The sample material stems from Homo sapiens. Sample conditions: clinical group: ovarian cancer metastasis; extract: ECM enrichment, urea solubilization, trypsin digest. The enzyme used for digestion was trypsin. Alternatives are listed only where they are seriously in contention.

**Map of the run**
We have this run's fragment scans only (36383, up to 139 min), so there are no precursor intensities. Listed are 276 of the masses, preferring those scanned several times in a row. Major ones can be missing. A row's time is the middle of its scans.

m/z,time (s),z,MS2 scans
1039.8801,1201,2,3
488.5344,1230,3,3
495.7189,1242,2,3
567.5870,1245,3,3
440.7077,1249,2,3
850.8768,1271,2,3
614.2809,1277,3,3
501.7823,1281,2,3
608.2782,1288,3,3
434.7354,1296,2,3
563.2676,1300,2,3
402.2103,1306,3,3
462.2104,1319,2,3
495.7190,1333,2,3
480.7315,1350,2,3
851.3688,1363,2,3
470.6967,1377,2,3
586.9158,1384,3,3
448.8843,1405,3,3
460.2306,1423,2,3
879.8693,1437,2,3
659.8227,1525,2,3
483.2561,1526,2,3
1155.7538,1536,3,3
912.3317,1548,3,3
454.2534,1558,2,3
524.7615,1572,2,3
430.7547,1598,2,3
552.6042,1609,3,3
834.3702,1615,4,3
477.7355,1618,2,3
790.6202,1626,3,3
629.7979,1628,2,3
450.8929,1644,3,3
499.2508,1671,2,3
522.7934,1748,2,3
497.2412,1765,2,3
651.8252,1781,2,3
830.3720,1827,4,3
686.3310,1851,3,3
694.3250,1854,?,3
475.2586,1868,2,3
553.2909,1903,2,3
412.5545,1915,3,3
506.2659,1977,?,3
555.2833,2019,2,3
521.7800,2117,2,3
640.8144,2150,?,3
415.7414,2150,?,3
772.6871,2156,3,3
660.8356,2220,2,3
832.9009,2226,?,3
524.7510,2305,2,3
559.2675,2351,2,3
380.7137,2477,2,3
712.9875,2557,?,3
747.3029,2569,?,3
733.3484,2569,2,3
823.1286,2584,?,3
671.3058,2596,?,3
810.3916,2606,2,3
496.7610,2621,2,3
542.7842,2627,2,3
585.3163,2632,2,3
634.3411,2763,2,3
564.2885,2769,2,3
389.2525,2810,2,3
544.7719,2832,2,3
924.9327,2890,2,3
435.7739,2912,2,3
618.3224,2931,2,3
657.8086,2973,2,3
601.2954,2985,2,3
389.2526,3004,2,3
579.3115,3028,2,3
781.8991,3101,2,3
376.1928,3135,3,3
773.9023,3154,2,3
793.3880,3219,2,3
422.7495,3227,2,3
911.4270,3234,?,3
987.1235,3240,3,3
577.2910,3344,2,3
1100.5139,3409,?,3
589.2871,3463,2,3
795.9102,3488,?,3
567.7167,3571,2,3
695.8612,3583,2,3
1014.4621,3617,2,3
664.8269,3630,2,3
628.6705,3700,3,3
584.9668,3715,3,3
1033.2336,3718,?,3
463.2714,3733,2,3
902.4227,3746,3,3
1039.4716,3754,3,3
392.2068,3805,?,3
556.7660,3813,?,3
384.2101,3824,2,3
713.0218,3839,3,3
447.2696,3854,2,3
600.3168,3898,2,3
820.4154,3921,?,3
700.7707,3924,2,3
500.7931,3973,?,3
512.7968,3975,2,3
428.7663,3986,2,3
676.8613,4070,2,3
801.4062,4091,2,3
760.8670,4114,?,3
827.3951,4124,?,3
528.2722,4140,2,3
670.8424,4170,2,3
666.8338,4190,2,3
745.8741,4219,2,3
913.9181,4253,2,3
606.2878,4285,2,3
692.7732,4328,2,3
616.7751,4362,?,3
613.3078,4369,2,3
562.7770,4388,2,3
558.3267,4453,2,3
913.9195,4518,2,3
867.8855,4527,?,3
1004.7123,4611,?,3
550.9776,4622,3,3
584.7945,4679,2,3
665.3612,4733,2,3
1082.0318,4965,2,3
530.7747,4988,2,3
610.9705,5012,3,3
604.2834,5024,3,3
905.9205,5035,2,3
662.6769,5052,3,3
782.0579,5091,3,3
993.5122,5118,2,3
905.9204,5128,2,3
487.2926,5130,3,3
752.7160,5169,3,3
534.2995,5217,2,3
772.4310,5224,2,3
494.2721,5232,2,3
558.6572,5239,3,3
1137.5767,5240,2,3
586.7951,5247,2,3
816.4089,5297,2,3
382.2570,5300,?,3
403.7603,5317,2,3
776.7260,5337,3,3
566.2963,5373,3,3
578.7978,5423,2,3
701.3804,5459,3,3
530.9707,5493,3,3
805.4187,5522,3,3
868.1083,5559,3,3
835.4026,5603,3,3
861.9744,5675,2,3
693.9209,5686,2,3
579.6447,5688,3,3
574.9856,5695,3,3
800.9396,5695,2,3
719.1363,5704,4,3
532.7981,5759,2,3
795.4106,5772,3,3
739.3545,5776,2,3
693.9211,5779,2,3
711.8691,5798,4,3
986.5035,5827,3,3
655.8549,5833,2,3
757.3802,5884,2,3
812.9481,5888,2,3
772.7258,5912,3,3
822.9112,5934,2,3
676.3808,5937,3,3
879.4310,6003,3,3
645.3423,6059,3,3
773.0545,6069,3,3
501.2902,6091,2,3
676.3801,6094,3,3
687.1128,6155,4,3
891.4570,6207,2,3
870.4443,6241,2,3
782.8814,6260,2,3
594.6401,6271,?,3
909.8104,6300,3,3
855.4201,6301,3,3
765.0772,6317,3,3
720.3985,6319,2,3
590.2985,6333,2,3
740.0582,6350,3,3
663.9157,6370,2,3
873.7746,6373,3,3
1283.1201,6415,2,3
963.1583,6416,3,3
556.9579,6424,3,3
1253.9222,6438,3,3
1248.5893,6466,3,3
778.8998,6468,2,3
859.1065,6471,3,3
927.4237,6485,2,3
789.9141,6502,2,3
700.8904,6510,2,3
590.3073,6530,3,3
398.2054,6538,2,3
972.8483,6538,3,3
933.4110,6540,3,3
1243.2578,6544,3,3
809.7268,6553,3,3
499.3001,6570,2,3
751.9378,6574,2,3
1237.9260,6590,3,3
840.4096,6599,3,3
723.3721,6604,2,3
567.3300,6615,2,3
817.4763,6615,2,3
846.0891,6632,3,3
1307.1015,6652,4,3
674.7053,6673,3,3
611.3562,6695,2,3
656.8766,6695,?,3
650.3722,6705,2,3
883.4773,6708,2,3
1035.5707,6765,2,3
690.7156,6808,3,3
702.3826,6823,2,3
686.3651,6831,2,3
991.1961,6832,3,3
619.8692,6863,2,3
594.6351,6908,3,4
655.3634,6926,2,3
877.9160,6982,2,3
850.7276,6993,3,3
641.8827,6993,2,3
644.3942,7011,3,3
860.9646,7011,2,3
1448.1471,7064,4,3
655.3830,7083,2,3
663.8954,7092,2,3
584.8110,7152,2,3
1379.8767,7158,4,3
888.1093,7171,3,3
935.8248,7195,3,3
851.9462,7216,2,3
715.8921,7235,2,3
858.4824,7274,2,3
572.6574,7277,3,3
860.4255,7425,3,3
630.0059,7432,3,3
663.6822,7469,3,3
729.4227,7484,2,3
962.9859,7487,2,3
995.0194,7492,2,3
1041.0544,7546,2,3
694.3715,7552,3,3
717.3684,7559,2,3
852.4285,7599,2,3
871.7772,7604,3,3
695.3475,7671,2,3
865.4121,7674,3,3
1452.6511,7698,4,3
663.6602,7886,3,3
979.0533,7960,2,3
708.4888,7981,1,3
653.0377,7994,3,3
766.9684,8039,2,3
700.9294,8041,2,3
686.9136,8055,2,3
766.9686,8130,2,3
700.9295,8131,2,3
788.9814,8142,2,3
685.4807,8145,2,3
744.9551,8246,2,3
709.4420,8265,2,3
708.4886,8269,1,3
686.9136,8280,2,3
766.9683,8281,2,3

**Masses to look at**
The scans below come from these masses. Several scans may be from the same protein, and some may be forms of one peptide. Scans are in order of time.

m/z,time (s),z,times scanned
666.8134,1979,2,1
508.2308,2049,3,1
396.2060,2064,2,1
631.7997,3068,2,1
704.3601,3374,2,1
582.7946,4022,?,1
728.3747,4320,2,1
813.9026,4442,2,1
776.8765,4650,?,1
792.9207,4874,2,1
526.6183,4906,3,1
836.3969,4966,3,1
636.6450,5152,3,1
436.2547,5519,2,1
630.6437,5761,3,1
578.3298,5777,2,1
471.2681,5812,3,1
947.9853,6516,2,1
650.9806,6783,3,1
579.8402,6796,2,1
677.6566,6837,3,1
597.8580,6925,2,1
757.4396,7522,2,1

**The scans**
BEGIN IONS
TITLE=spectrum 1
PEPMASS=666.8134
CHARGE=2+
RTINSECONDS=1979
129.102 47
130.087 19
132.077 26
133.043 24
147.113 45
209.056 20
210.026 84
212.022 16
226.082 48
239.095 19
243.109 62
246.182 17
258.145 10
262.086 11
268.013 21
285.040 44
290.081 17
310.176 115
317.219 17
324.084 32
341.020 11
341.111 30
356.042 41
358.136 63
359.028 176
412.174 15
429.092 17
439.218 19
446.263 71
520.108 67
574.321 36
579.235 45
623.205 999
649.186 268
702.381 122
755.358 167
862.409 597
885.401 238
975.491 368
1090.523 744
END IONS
Interpreted peaks: {"129.102": "y1-H2O", "130.087": "y1-NH3", "133.043": "imm. C(cam)", "147.113": "y1", "226.082": "b2-NH3", "243.109": "b2", "246.182": "y2", "317.219": "y3", "341.111": "b3-NH3", "358.136": "b3", "446.263": "y4", "574.321": "y5", "702.381": "y6", "862.409": "y7", "975.491": "y8", "1090.523": "y9"}
First choice: NQDLC[Carbamidomethyl]QQEAVK
Est. probability: 99%
Alternatives: none
From: Protein disulfide-isomerase A5 (PDIA5, Q14554)

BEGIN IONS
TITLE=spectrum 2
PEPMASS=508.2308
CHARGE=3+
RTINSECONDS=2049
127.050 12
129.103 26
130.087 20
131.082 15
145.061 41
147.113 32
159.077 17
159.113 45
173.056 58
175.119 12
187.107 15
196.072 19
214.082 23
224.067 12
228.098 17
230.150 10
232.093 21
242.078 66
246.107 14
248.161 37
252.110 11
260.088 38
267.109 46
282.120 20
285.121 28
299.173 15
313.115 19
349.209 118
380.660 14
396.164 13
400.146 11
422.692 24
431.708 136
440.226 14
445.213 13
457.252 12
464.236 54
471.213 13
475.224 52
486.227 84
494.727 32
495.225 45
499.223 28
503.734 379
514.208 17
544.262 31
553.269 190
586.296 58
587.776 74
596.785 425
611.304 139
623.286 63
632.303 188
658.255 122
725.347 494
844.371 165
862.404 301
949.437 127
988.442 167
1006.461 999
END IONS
Interpreted peaks: {"129.103": "y1-H2O", "130.087": "y1-NH3", "131.082": "internal SA-CO", "145.061": "a2", "147.113": "y1", "159.077": "internal SA", "159.113": "internal SV-CO", "173.056": "b2", "187.107": "internal SV", "228.098": "internal SAS-H2O", "230.150": "y2-H2O", "232.093": "a3", "242.078": "b3-H2O", "246.107": "internal SAS", "248.161": "y2", "252.110": "internal HN", "260.088": "b3", "282.120": "internal GSH", "313.115": "b4-H2O", "349.209": "y3", "396.164": "internal GSHN", "400.146": "b5-H2O", "431.708": "y7 2+", "464.236": "y4", "475.224": "y8 2+", "494.727": "y9-H2O 2+", "495.225": "y9-NH3 2+", "503.734": "y9 2+", "514.208": "internal HNFD", "544.262": "y10-H2O 2+", "553.269": "y10 2+", "587.776": "y11-H2O 2+", "596.785": "y11 2+", "611.304": "y5", "632.303": "y12 2+", "725.347": "y6", "862.404": "y7", "949.437": "y8", "988.442": "y9-H2O", "1006.461": "y9"}
First choice: DGSASVGSHNFDTTK
Est. probability: 99%
Alternatives: none
From: Collagen alpha-1(VI) chain (COL6A1, P12109)

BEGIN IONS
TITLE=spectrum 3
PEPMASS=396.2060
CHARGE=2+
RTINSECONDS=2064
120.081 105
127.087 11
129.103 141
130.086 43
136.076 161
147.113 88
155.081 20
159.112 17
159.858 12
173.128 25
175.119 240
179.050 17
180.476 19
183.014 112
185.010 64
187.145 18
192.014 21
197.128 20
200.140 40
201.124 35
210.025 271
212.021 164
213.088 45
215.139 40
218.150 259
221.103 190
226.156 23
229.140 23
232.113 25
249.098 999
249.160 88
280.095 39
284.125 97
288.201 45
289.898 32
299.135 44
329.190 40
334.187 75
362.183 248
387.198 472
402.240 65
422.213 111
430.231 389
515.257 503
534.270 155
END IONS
Interpreted peaks: {"129.103": "y1-H2O", "130.086": "y1-NH3", "147.113": "y1", "200.140": "y2-H2O", "201.124": "y2-NH3", "213.088": "internal PD", "218.150": "y2", "221.103": "a2", "249.098": "b2", "284.125": "internal PDA", "334.187": "a3", "362.183": "b3", "387.198": "precursor-H2O 2+", "430.231": "y4"}
First choice: [Gln->pyro-Glu]-QHIPDAK
Est. probability: 85%
Alternatives: none
From: ABC-type organic anion transporter ABCA8 (ABCA8, O94911) (or a close relative)

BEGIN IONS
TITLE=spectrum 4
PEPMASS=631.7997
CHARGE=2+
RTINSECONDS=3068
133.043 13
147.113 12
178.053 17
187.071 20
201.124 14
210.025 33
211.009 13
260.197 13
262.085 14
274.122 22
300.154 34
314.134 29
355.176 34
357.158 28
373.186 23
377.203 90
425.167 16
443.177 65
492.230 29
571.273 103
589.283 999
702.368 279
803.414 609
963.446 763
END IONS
Interpreted peaks: {"133.043": "imm. C(cam)", "147.113": "y1", "187.071": "b2", "262.085": "internal C[Carbamidomethyl]T", "274.122": "internal IC[Carbamidomethyl]", "300.154": "b3", "314.134": "internal PDT", "377.203": "y3", "443.177": "internal PDTE", "492.230": "y4", "571.273": "y5-H2O", "589.283": "y5", "702.368": "y6", "803.414": "y7", "963.446": "y8"}
First choice: ADIC[Carbamidomethyl]TLPDTEK
Est. probability: 99%
Alternatives: none
From: Albumin (ALB, P02769, Bos taurus), a common contaminant

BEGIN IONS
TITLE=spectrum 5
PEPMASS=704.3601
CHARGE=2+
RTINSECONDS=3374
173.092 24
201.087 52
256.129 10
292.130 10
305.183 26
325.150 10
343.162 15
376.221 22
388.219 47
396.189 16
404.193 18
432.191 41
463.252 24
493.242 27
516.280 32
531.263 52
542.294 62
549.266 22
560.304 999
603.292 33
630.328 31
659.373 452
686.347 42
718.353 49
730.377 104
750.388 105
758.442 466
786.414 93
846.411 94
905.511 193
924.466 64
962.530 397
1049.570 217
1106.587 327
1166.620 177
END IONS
Interpreted peaks: {"173.092": "a2", "201.087": "b2", "256.129": "internal PSA", "292.130": "internal SGF", "305.183": "y3", "343.162": "internal PSAS", "376.221": "y4", "463.252": "y5", "516.280": "y11-H2O 2+", "542.294": "y6-H2O", "560.304": "y6", "659.373": "y7", "758.442": "y8", "905.511": "y9", "962.530": "y10", "1049.570": "y11", "1106.587": "y12"}
First choice: AETGSGFVVPSASAK
Est. probability: 99%
Alternatives: none
From: 2,4-dienoyl-CoA reductase [(3E)-enoyl-CoA-producing], mitochondrial (DECR1, Q16698)

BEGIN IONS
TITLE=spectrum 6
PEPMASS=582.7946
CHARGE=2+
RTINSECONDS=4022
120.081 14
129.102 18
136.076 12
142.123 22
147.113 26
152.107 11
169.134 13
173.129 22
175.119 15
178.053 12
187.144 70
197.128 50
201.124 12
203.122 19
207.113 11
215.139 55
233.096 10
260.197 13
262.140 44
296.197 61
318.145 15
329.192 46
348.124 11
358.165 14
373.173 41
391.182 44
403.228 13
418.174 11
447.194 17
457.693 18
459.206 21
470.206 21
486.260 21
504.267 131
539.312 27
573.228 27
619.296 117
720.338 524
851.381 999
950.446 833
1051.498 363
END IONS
Interpreted peaks: {"129.102": "y1-H2O", "147.113": "y1", "173.129": "internal TV-CO", "187.144": "a2", "197.128": "b2-H2O", "201.124": "internal TV", "215.139": "b2", "233.096": "internal MT", "262.140": "y2", "296.197": "b3-H2O", "348.124": "internal MTD", "373.173": "y3-H2O", "391.182": "y3", "447.194": "internal VMTD", "459.206": "internal TDLE", "486.260": "y4-H2O", "504.267": "y4", "619.296": "y5", "720.338": "y6", "851.381": "y7", "950.446": "y8", "1051.498": "y9"}
First choice: LTVMTDLEDK
Est. probability: 99%
Alternatives: none
From: Vesicular integral-membrane protein VIP36 (LMAN2, Q12907)

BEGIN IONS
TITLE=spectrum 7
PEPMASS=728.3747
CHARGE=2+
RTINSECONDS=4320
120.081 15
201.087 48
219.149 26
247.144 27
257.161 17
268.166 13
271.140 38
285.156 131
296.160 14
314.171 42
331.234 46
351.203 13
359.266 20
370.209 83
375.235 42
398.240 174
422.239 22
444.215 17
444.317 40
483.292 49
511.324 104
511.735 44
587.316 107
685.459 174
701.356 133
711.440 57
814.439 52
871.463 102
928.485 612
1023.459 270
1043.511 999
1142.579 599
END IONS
Interpreted peaks: {"201.087": "b2", "285.156": "internal GIN", "296.160": "b3-H2O", "314.171": "b3", "375.235": "y3", "587.316": "y5", "701.356": "y6", "814.439": "y7", "871.463": "y8", "928.485": "y9", "1043.511": "y10", "1142.579": "y11"}
First choice: EAIVDGGINPDSLR
Est. probability: 99%
Alternatives: none
From: Fatty acid synthase (FASN, P49327)

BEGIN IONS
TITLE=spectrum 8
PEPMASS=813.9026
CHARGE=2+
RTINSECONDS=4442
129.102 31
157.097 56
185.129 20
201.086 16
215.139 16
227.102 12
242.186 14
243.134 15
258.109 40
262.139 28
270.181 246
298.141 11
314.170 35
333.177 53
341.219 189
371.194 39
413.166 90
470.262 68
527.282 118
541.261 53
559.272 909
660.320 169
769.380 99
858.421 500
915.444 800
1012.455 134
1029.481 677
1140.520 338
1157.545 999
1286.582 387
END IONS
Interpreted peaks: {"129.102": "a1", "157.097": "b1", "185.129": "internal IA", "201.086": "internal AE", "227.102": "internal PE", "242.186": "a2", "258.109": "internal AEG", "262.139": "y2", "270.181": "b2", "298.141": "internal PEA", "314.170": "internal IAE", "333.177": "y3", "341.219": "b3", "371.194": "internal IAEG", "413.166": "internal PEAD", "470.262": "b4", "527.282": "b5", "541.261": "y5-H2O", "559.272": "y5", "660.320": "y6", "769.380": "b8", "858.421": "y8", "915.444": "y9", "1012.455": "y10-NH3", "1029.481": "y10", "1140.520": "y12-NH3", "1157.545": "y12", "1286.582": "y13"}
First choice: [Carbamyl]-IIAEGANGPTTPEADK
Est. probability: 90%
Alternatives: none
From: Glutamate dehydrogenase 1, mitochondrial (GLUD1, P00367) (or a close relative)

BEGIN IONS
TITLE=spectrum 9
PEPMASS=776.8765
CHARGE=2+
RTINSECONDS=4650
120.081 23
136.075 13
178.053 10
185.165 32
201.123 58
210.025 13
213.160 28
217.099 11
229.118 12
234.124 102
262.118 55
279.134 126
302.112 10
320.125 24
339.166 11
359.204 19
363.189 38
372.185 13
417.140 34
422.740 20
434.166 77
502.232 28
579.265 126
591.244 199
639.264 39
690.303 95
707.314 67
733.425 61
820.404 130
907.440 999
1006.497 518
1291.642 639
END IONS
Interpreted peaks: {"120.081": "imm. F", "185.165": "internal LV-CO", "201.123": "internal SI", "213.160": "internal LV", "229.118": "internal DL", "234.124": "a2", "262.118": "b2", "302.112": "b3-NH3", "320.125": "internal FGD", "363.189": "y3", "417.140": "b4-NH3", "434.166": "b4", "579.265": "y5", "690.303": "y6-NH3", "707.314": "y6", "820.404": "y7", "907.440": "y8", "1006.497": "y9", "1291.642": "y12"}
First choice: NFGDLVSIQSESEK
Est. probability: 99%
Alternatives: none
From: Macrophage mannose receptor 1 (MRC1, P22897)

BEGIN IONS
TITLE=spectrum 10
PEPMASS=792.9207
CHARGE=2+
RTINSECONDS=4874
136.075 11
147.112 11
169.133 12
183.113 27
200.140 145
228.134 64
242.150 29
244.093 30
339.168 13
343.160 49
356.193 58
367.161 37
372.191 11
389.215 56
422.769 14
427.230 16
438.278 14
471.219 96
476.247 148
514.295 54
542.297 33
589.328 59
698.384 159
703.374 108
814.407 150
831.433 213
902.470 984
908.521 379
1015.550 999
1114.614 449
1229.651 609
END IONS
Interpreted peaks: {"147.112": "y1", "200.140": "a2", "228.134": "b2", "242.150": "internal IQ", "244.093": "internal QD", "339.168": "b3-NH3", "343.160": "internal QDV", "356.193": "b3", "372.191": "y4-NH3", "389.215": "y4", "427.230": "internal LAQN", "471.219": "b4", "476.247": "y5", "589.328": "y6", "703.374": "y7", "814.407": "y8-NH3", "831.433": "y8", "902.470": "y9", "1015.550": "y10", "1114.614": "y11", "1229.651": "y12"}
First choice: NIQDVLAQNLSGGQK
Est. probability: 99%
Alternatives: none
From: ABC-type organic anion transporter ABCA8 (ABCA8, O94911)

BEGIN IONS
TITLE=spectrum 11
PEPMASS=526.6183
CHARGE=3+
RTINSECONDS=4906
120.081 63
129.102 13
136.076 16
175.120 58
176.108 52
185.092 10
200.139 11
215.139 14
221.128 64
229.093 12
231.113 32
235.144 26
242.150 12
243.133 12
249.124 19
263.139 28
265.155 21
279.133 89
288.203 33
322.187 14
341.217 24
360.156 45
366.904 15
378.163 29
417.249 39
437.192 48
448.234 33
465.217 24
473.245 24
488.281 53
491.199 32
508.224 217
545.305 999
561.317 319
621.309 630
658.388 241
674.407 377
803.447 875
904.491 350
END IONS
Interpreted peaks: {"175.120": "y1", "215.139": "internal TL", "229.093": "b2", "242.150": "internal LGA", "243.133": "internal LE", "322.187": "internal HAL", "417.249": "y3", "437.192": "b4", "488.281": "y4", "491.199": "b5-NH3", "508.224": "b5", "545.305": "y5", "621.309": "b6", "658.388": "y6"}
First choice: [Carbamyl]-NAAHALPTTLGALER
Est. probability: 85%
Alternatives: none
From: Procollagen galactosyltransferase 1 (COLGALT1, Q8NBJ5)

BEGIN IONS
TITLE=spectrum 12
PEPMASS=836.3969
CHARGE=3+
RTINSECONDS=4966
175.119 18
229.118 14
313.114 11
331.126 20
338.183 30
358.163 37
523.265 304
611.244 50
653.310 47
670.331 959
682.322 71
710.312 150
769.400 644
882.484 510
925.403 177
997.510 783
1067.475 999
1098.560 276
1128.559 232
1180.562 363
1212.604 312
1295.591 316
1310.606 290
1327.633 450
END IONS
Interpreted peaks: {"175.119": "y1", "229.118": "internal LD", "313.114": "internal DNT-H2O", "331.126": "internal DNT", "338.183": "y2", "523.265": "y4", "611.244": "b6", "653.310": "y5-NH3", "670.331": "y5", "710.312": "b7", "769.400": "y6", "882.484": "y7", "925.403": "b10", "997.510": "y8", "1067.475": "b12", "1098.560": "y9", "1180.562": "b13", "1212.604": "y10", "1295.591": "b14", "1310.606": "y11-NH3", "1327.633": "y11"}
First choice: GEEGTHVGSAAALDNTDLVFGQYR
Est. probability: 99%
Alternatives: none
From: 2-oxoisovalerate dehydrogenase subunit alpha, mitochondrial (BCKDHA, P12694)

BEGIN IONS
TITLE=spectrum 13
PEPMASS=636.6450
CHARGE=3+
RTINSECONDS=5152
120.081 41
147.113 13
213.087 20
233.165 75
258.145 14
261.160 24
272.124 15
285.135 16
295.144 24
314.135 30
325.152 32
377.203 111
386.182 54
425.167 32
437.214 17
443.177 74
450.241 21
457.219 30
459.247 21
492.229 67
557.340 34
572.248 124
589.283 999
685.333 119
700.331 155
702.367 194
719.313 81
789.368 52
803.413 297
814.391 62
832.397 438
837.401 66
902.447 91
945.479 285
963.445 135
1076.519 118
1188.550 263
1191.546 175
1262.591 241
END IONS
Against scan 4, the neutral mass is about 645.33 Da heavier. The peaks in common include scan 4's y1, y3, y4, y5, y6, y7 and y8. Moved by the same mass: that scan's b2 to 832.397 (b7 here), b3 to 945.479 (b8 here).
Interpreted peaks: {"120.081": "imm. F", "147.113": "y1", "213.087": "internal PD", "233.165": "a2", "258.145": "y2-H2O", "261.160": "b2", "285.135": "internal FH", "295.144": "y5 2+", "314.135": "internal PDT", "377.203": "y3", "386.182": "internal TFH", "437.214": "internal HADI", "443.177": "internal PDTE", "457.219": "internal TFHA", "492.229": "y4", "572.248": "y5-NH3", "589.283": "y5", "685.333": "y6-NH3", "700.331": "y12 2+", "702.367": "y6", "803.413": "y7", "814.391": "b7-H2O", "832.397": "b7", "945.479": "b8", "963.445": "y8", "1076.519": "y9", "1188.550": "b10-H2O", "1191.546": "y10", "1262.591": "y11"}
First choice: LFTFHADIC[Carbamidomethyl]TLPDTEK
Est. probability: 99%
Alternatives: none
From: Albumin (ALB, P02769, Bos taurus), a common contaminant

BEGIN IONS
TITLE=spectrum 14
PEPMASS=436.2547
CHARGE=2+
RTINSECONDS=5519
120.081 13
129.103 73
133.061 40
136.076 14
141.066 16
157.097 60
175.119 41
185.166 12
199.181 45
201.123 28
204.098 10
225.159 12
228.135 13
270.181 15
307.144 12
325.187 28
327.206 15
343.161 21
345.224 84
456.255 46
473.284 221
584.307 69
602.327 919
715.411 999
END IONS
Interpreted peaks: {"129.103": "a1", "157.097": "b1", "175.119": "y1", "270.181": "b2", "345.224": "y3", "456.255": "y4-NH3", "473.284": "y4", "584.307": "b5", "602.327": "y5", "715.411": "y6"}
First choice: [Carbamyl]-LLEQGLR
Est. probability: 90%
Alternatives: none
From: Fatty acid synthase (FASN, P49327) (or a close relative)

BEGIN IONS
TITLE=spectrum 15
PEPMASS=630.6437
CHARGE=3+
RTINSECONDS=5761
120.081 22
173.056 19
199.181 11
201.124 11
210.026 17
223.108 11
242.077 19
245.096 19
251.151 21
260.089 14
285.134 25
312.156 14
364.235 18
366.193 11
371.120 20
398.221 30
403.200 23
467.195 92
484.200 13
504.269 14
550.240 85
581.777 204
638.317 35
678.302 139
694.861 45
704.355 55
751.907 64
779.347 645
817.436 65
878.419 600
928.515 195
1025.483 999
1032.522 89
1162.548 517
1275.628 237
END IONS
Interpreted peaks: {"120.081": "imm. F", "173.056": "b2", "201.124": "internal VT", "242.077": "b3-H2O", "251.151": "internal LH", "260.089": "b3", "285.134": "internal HF", "364.235": "internal ILH", "371.120": "b4-H2O", "398.221": "internal LHF", "484.200": "b5-H2O", "550.240": "y4", "581.777": "y9 2+", "638.317": "y10 2+", "678.302": "y5", "694.861": "y11 2+", "779.347": "y6", "878.419": "y7", "1025.483": "y8", "1162.548": "y9", "1275.628": "y10"}
First choice: DGSELILHFVTQC[Carbamidomethyl]NTR
Est. probability: 99%
Alternatives: none
From: Ubiquinone biosynthesis protein COQ9, mitochondrial (COQ9, O75208)

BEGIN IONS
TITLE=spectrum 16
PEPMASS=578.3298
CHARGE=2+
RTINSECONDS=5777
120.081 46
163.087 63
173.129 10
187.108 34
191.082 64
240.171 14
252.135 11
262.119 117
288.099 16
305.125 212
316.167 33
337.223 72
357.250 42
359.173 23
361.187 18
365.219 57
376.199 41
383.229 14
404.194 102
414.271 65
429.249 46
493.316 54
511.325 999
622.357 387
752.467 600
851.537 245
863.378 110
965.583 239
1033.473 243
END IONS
Interpreted peaks: {"120.081": "imm. F", "163.087": "a1", "191.082": "b1", "252.135": "internal PGP", "288.099": "b2-NH3", "305.125": "b2", "357.250": "y3", "365.219": "internal PGPI", "376.199": "a3", "404.194": "b3", "414.271": "y4", "511.325": "y5", "622.357": "y6-NH3", "752.467": "y7", "851.537": "y8", "965.583": "y9"}
First choice: [Carbamyl]-FNVIQPGPIK
Est. probability: 80%
Alternatives: none
From: 2,4-dienoyl-CoA reductase [(3E)-enoyl-CoA-producing], mitochondrial (DECR1, Q16698), if the peptide is right

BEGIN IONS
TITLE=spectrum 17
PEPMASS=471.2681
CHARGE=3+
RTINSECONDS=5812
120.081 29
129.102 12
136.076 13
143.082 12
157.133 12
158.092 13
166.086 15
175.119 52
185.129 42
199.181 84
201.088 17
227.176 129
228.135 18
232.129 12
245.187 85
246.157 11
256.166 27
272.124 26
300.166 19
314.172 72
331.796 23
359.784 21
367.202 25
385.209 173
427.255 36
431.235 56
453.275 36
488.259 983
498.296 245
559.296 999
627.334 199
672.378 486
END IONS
Interpreted peaks: {"143.082": "internal AA", "157.133": "a2", "158.092": "y1-NH3", "175.119": "y1", "185.129": "b2", "199.181": "internal IL-CO", "201.088": "internal AE", "227.176": "internal IL", "246.157": "y2", "256.166": "b3", "272.124": "internal AAE", "300.166": "y3-NH3", "314.172": "internal AEI", "367.202": "b4-H2O", "385.209": "b4", "427.255": "internal AEIL", "431.235": "y4", "488.259": "y5", "498.296": "b5", "559.296": "y6", "672.378": "y7"}
First choice: LAAEILELAGNAAR
Est. probability: 98%
Alternatives: none
From: Core histone macro-H2A.2 (MACROH2A2, Q9P0M6)

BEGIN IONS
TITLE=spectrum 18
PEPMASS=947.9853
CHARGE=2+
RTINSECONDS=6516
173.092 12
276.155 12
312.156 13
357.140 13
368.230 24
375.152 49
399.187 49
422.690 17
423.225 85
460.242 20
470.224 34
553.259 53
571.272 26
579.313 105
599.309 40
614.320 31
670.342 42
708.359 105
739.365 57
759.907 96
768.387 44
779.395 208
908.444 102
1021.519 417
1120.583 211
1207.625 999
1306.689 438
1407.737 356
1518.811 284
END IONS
Interpreted peaks: {"173.092": "b2", "276.155": "y2", "357.140": "b4-H2O", "375.152": "b4", "423.225": "y3", "470.224": "b5-H2O", "571.272": "b6-H2O", "579.313": "y5", "670.342": "b7-H2O", "708.359": "y6", "779.395": "y7", "908.444": "y8", "1021.519": "y9", "1120.583": "y10", "1207.625": "y11", "1306.689": "y12", "1407.737": "y13"}
First choice: TASN[Deamidated]LTVSVLEAEGVFEK
Est. probability: 90%
Alternatives: none
From: CD109 antigen (CD109, Q6YHK3)

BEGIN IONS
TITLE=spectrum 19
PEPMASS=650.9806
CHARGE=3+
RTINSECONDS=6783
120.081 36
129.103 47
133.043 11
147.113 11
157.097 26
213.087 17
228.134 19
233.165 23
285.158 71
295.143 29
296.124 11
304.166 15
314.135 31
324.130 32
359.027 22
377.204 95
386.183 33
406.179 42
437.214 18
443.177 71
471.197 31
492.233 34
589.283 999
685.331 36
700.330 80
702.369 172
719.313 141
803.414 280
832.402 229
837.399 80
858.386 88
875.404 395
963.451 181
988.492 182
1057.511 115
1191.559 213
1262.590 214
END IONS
Against scan 13, this peptide measures about 43.01 Da heavier. Recurring here: scan 13's y5, y5 2+, y6, y7, y8, y10, y11 and y12 2+. Shifted by that mass: that scan's b2 to 304.166, b7 to 875.404, b8 to 988.492.
Interpreted peaks: {"120.081": "imm. F", "129.103": "a1", "133.043": "imm. C(cam)", "147.113": "y1", "157.097": "b1", "213.087": "internal PD", "295.143": "y5 2+", "296.124": "internal PDT-H2O", "304.166": "b2", "314.135": "internal PDT", "324.130": "internal HAD", "377.204": "y3", "386.183": "internal TFH", "437.214": "internal HADI", "443.177": "internal PDTE", "471.197": "internal FHAD", "492.233": "y4", "589.283": "y5", "700.330": "y12 2+", "702.369": "y6", "803.414": "y7", "875.404": "b7", "963.451": "y8", "988.492": "b8", "1191.559": "y10", "1262.590": "y11"}
First choice: [Carbamyl]-LFTFHADIC[Carbamidomethyl]TLPDTEK
Est. probability: 85%
Alternatives: none
From: Albumin (ALB, P02769, Bos taurus), a common contaminant

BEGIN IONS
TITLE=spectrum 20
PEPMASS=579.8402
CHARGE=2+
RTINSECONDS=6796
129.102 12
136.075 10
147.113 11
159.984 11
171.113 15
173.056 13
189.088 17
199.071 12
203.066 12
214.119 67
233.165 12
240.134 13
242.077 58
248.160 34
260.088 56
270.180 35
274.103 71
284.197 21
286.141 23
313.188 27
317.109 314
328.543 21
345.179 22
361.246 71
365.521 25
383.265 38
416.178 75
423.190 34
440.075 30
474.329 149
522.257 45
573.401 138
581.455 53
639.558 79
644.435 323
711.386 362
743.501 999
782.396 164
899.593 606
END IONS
Interpreted peaks: {"129.102": "y1-H2O", "147.113": "y1", "171.113": "internal VA", "242.077": "b2-H2O", "248.160": "y2", "260.088": "b2", "270.180": "internal VVA", "284.197": "internal AVL", "286.141": "internal EGV", "317.109": "b3", "361.246": "y3", "383.265": "internal VAVL", "416.178": "b4", "474.329": "y4", "573.401": "y5", "644.435": "y6", "743.501": "y7", "899.593": "y9"}
First choice: [Carbamyl]-SEGVVAVLLTK
Est. probability: 85%
Alternatives: none
From: Fatty acid synthase (FASN, P49327)

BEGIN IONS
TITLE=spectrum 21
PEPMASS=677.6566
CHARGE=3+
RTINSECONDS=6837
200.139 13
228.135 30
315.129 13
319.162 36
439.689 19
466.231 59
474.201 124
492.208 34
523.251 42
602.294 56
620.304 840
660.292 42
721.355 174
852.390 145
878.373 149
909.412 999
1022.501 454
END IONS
Interpreted peaks: {"200.139": "a2", "228.135": "b2", "315.129": "internal NEA", "319.162": "y3", "466.231": "y4", "474.201": "internal PGFGD", "523.251": "y5", "602.294": "y6-H2O", "620.304": "y6", "721.355": "y7", "852.390": "y8", "878.373": "b8-H2O", "909.412": "y9", "1022.501": "y10"}
First choice: INEASYMSILGMTPGFGDK
Est. probability: 99%
Alternatives: none
From: Glutamate dehydrogenase 1, mitochondrial (GLUD1, P00367)

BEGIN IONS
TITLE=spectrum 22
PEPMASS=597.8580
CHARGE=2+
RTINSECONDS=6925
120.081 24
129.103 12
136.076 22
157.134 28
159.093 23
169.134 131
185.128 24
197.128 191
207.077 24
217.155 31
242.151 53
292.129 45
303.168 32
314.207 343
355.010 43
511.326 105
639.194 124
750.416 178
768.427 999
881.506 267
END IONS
Interpreted peaks: {"157.134": "a2", "169.134": "internal PV-CO", "185.128": "b2", "197.128": "internal PV", "217.155": "y2", "242.151": "b3", "314.207": "y3", "511.326": "b6", "750.416": "b8-H2O", "768.427": "b8", "881.506": "b9"}
First choice: ALGLGVEQLPVV
Est. probability: 99%
Alternatives: none
From: Fatty acid synthase (FASN, P49327)

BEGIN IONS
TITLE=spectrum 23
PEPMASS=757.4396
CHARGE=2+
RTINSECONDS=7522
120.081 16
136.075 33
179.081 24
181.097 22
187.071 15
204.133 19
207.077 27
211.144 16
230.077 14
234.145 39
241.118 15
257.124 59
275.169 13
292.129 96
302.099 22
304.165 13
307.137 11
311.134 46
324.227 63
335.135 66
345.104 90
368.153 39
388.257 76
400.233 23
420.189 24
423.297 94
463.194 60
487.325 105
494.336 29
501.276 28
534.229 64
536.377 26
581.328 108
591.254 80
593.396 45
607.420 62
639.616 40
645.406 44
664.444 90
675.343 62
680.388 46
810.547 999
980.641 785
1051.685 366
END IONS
Interpreted peaks: {"136.075": "imm. Y", "179.081": "a1", "204.133": "y2", "207.077": "b1", "211.144": "internal LP", "257.124": "internal QQ", "275.169": "y3", "307.137": "a2", "324.227": "internal LPL", "335.135": "b2", "388.257": "y4", "423.297": "internal PLIV", "463.194": "b3", "487.325": "y5", "534.229": "b4", "536.377": "internal PLIVL", "591.254": "b5", "607.420": "internal PLIVLA", "810.547": "y8", "980.641": "y10", "1051.685": "y11"}
First choice: [Carbamyl]-YQQAGLPLIVLAGK
Est. probability: 90%
Alternatives: none
From: Cytoplasmic aconitate hydratase (ACO1, P21399)

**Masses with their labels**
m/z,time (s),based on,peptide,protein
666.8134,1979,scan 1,NQDLC[Carbamidomethyl]QQEAVK,PDIA5
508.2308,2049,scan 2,DGSASVGSHNFDTTK,COL6A1
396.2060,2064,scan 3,[Gln->pyro-Glu]-QHIPDAK,ABCA8 (or a close relative)
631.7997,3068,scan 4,ADIC[Carbamidomethyl]TLPDTEK,"ALB of Bos taurus, a contaminant"
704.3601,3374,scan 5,AETGSGFVVPSASAK,DECR1
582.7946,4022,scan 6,LTVMTDLEDK,LMAN2
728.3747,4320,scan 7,EAIVDGGINPDSLR,FASN
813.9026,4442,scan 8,[Carbamyl]-IIAEGANGPTTPEADK,GLUD1 (or a close relative)
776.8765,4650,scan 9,NFGDLVSIQSESEK,MRC1
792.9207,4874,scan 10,NIQDVLAQNLSGGQK,ABCA8
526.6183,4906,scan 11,[Carbamyl]-NAAHALPTTLGALER,COLGALT1
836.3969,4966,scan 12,GEEGTHVGSAAALDNTDLVFGQYR,BCKDHA
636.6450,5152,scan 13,LFTFHADIC[Carbamidomethyl]TLPDTEK,"ALB of Bos taurus, a contaminant"
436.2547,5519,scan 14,[Carbamyl]-LLEQGLR,FASN (or a close relative)
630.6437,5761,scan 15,DGSELILHFVTQC[Carbamidomethyl]NTR,COQ9
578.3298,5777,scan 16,[Carbamyl]-FNVIQPGPIK (uncertain),"DECR1, if the peptide is right"
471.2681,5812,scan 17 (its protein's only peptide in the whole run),LAAEILELAGNAAR,MACROH2A2 (rests on one peptide)
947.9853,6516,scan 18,TASN[Deamidated]LTVSVLEAEGVFEK,CD109
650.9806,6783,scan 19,[Carbamyl]-LFTFHADIC[Carbamidomethyl]TLPDTEK,"ALB of Bos taurus, a contaminant"
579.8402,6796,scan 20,[Carbamyl]-SEGVVAVLLTK,FASN
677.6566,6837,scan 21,INEASYMSILGMTPGFGDK,GLUD1
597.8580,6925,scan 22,ALGLGVEQLPVV,FASN
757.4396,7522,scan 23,[Carbamyl]-YQQAGLPLIVLAGK,ACO1

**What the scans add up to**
- Scans 3 and 10: 2 peptides of ABC-type organic anion transporter ABCA8 (ABCA8, O94911). These scans cover residues 608-622 and 731-737 of its 1621 residues. 1 of the peptides could also come from a close relative.
- Scans 4, 13 and 19: 2 peptides of Albumin (ALB, P02769, Bos taurus), a common contaminant. These scans cover residues 529-544 of its 607 residues.
- Scans 7, 14, 20 and 22: 4 peptides of Fatty acid synthase (FASN, P49327). These scans cover residues 88-101, 225-235, 437-443 and 902-913 of its 2511 residues. 1 of the peptides could also come from a close relative.
- Scans 8 and 21: 2 peptides of Glutamate dehydrogenase 1, mitochondrial (GLUD1, P00367). These scans cover residues 284-302 and 400-415 of its 558 residues. 1 of the peptides could also come from a close relative.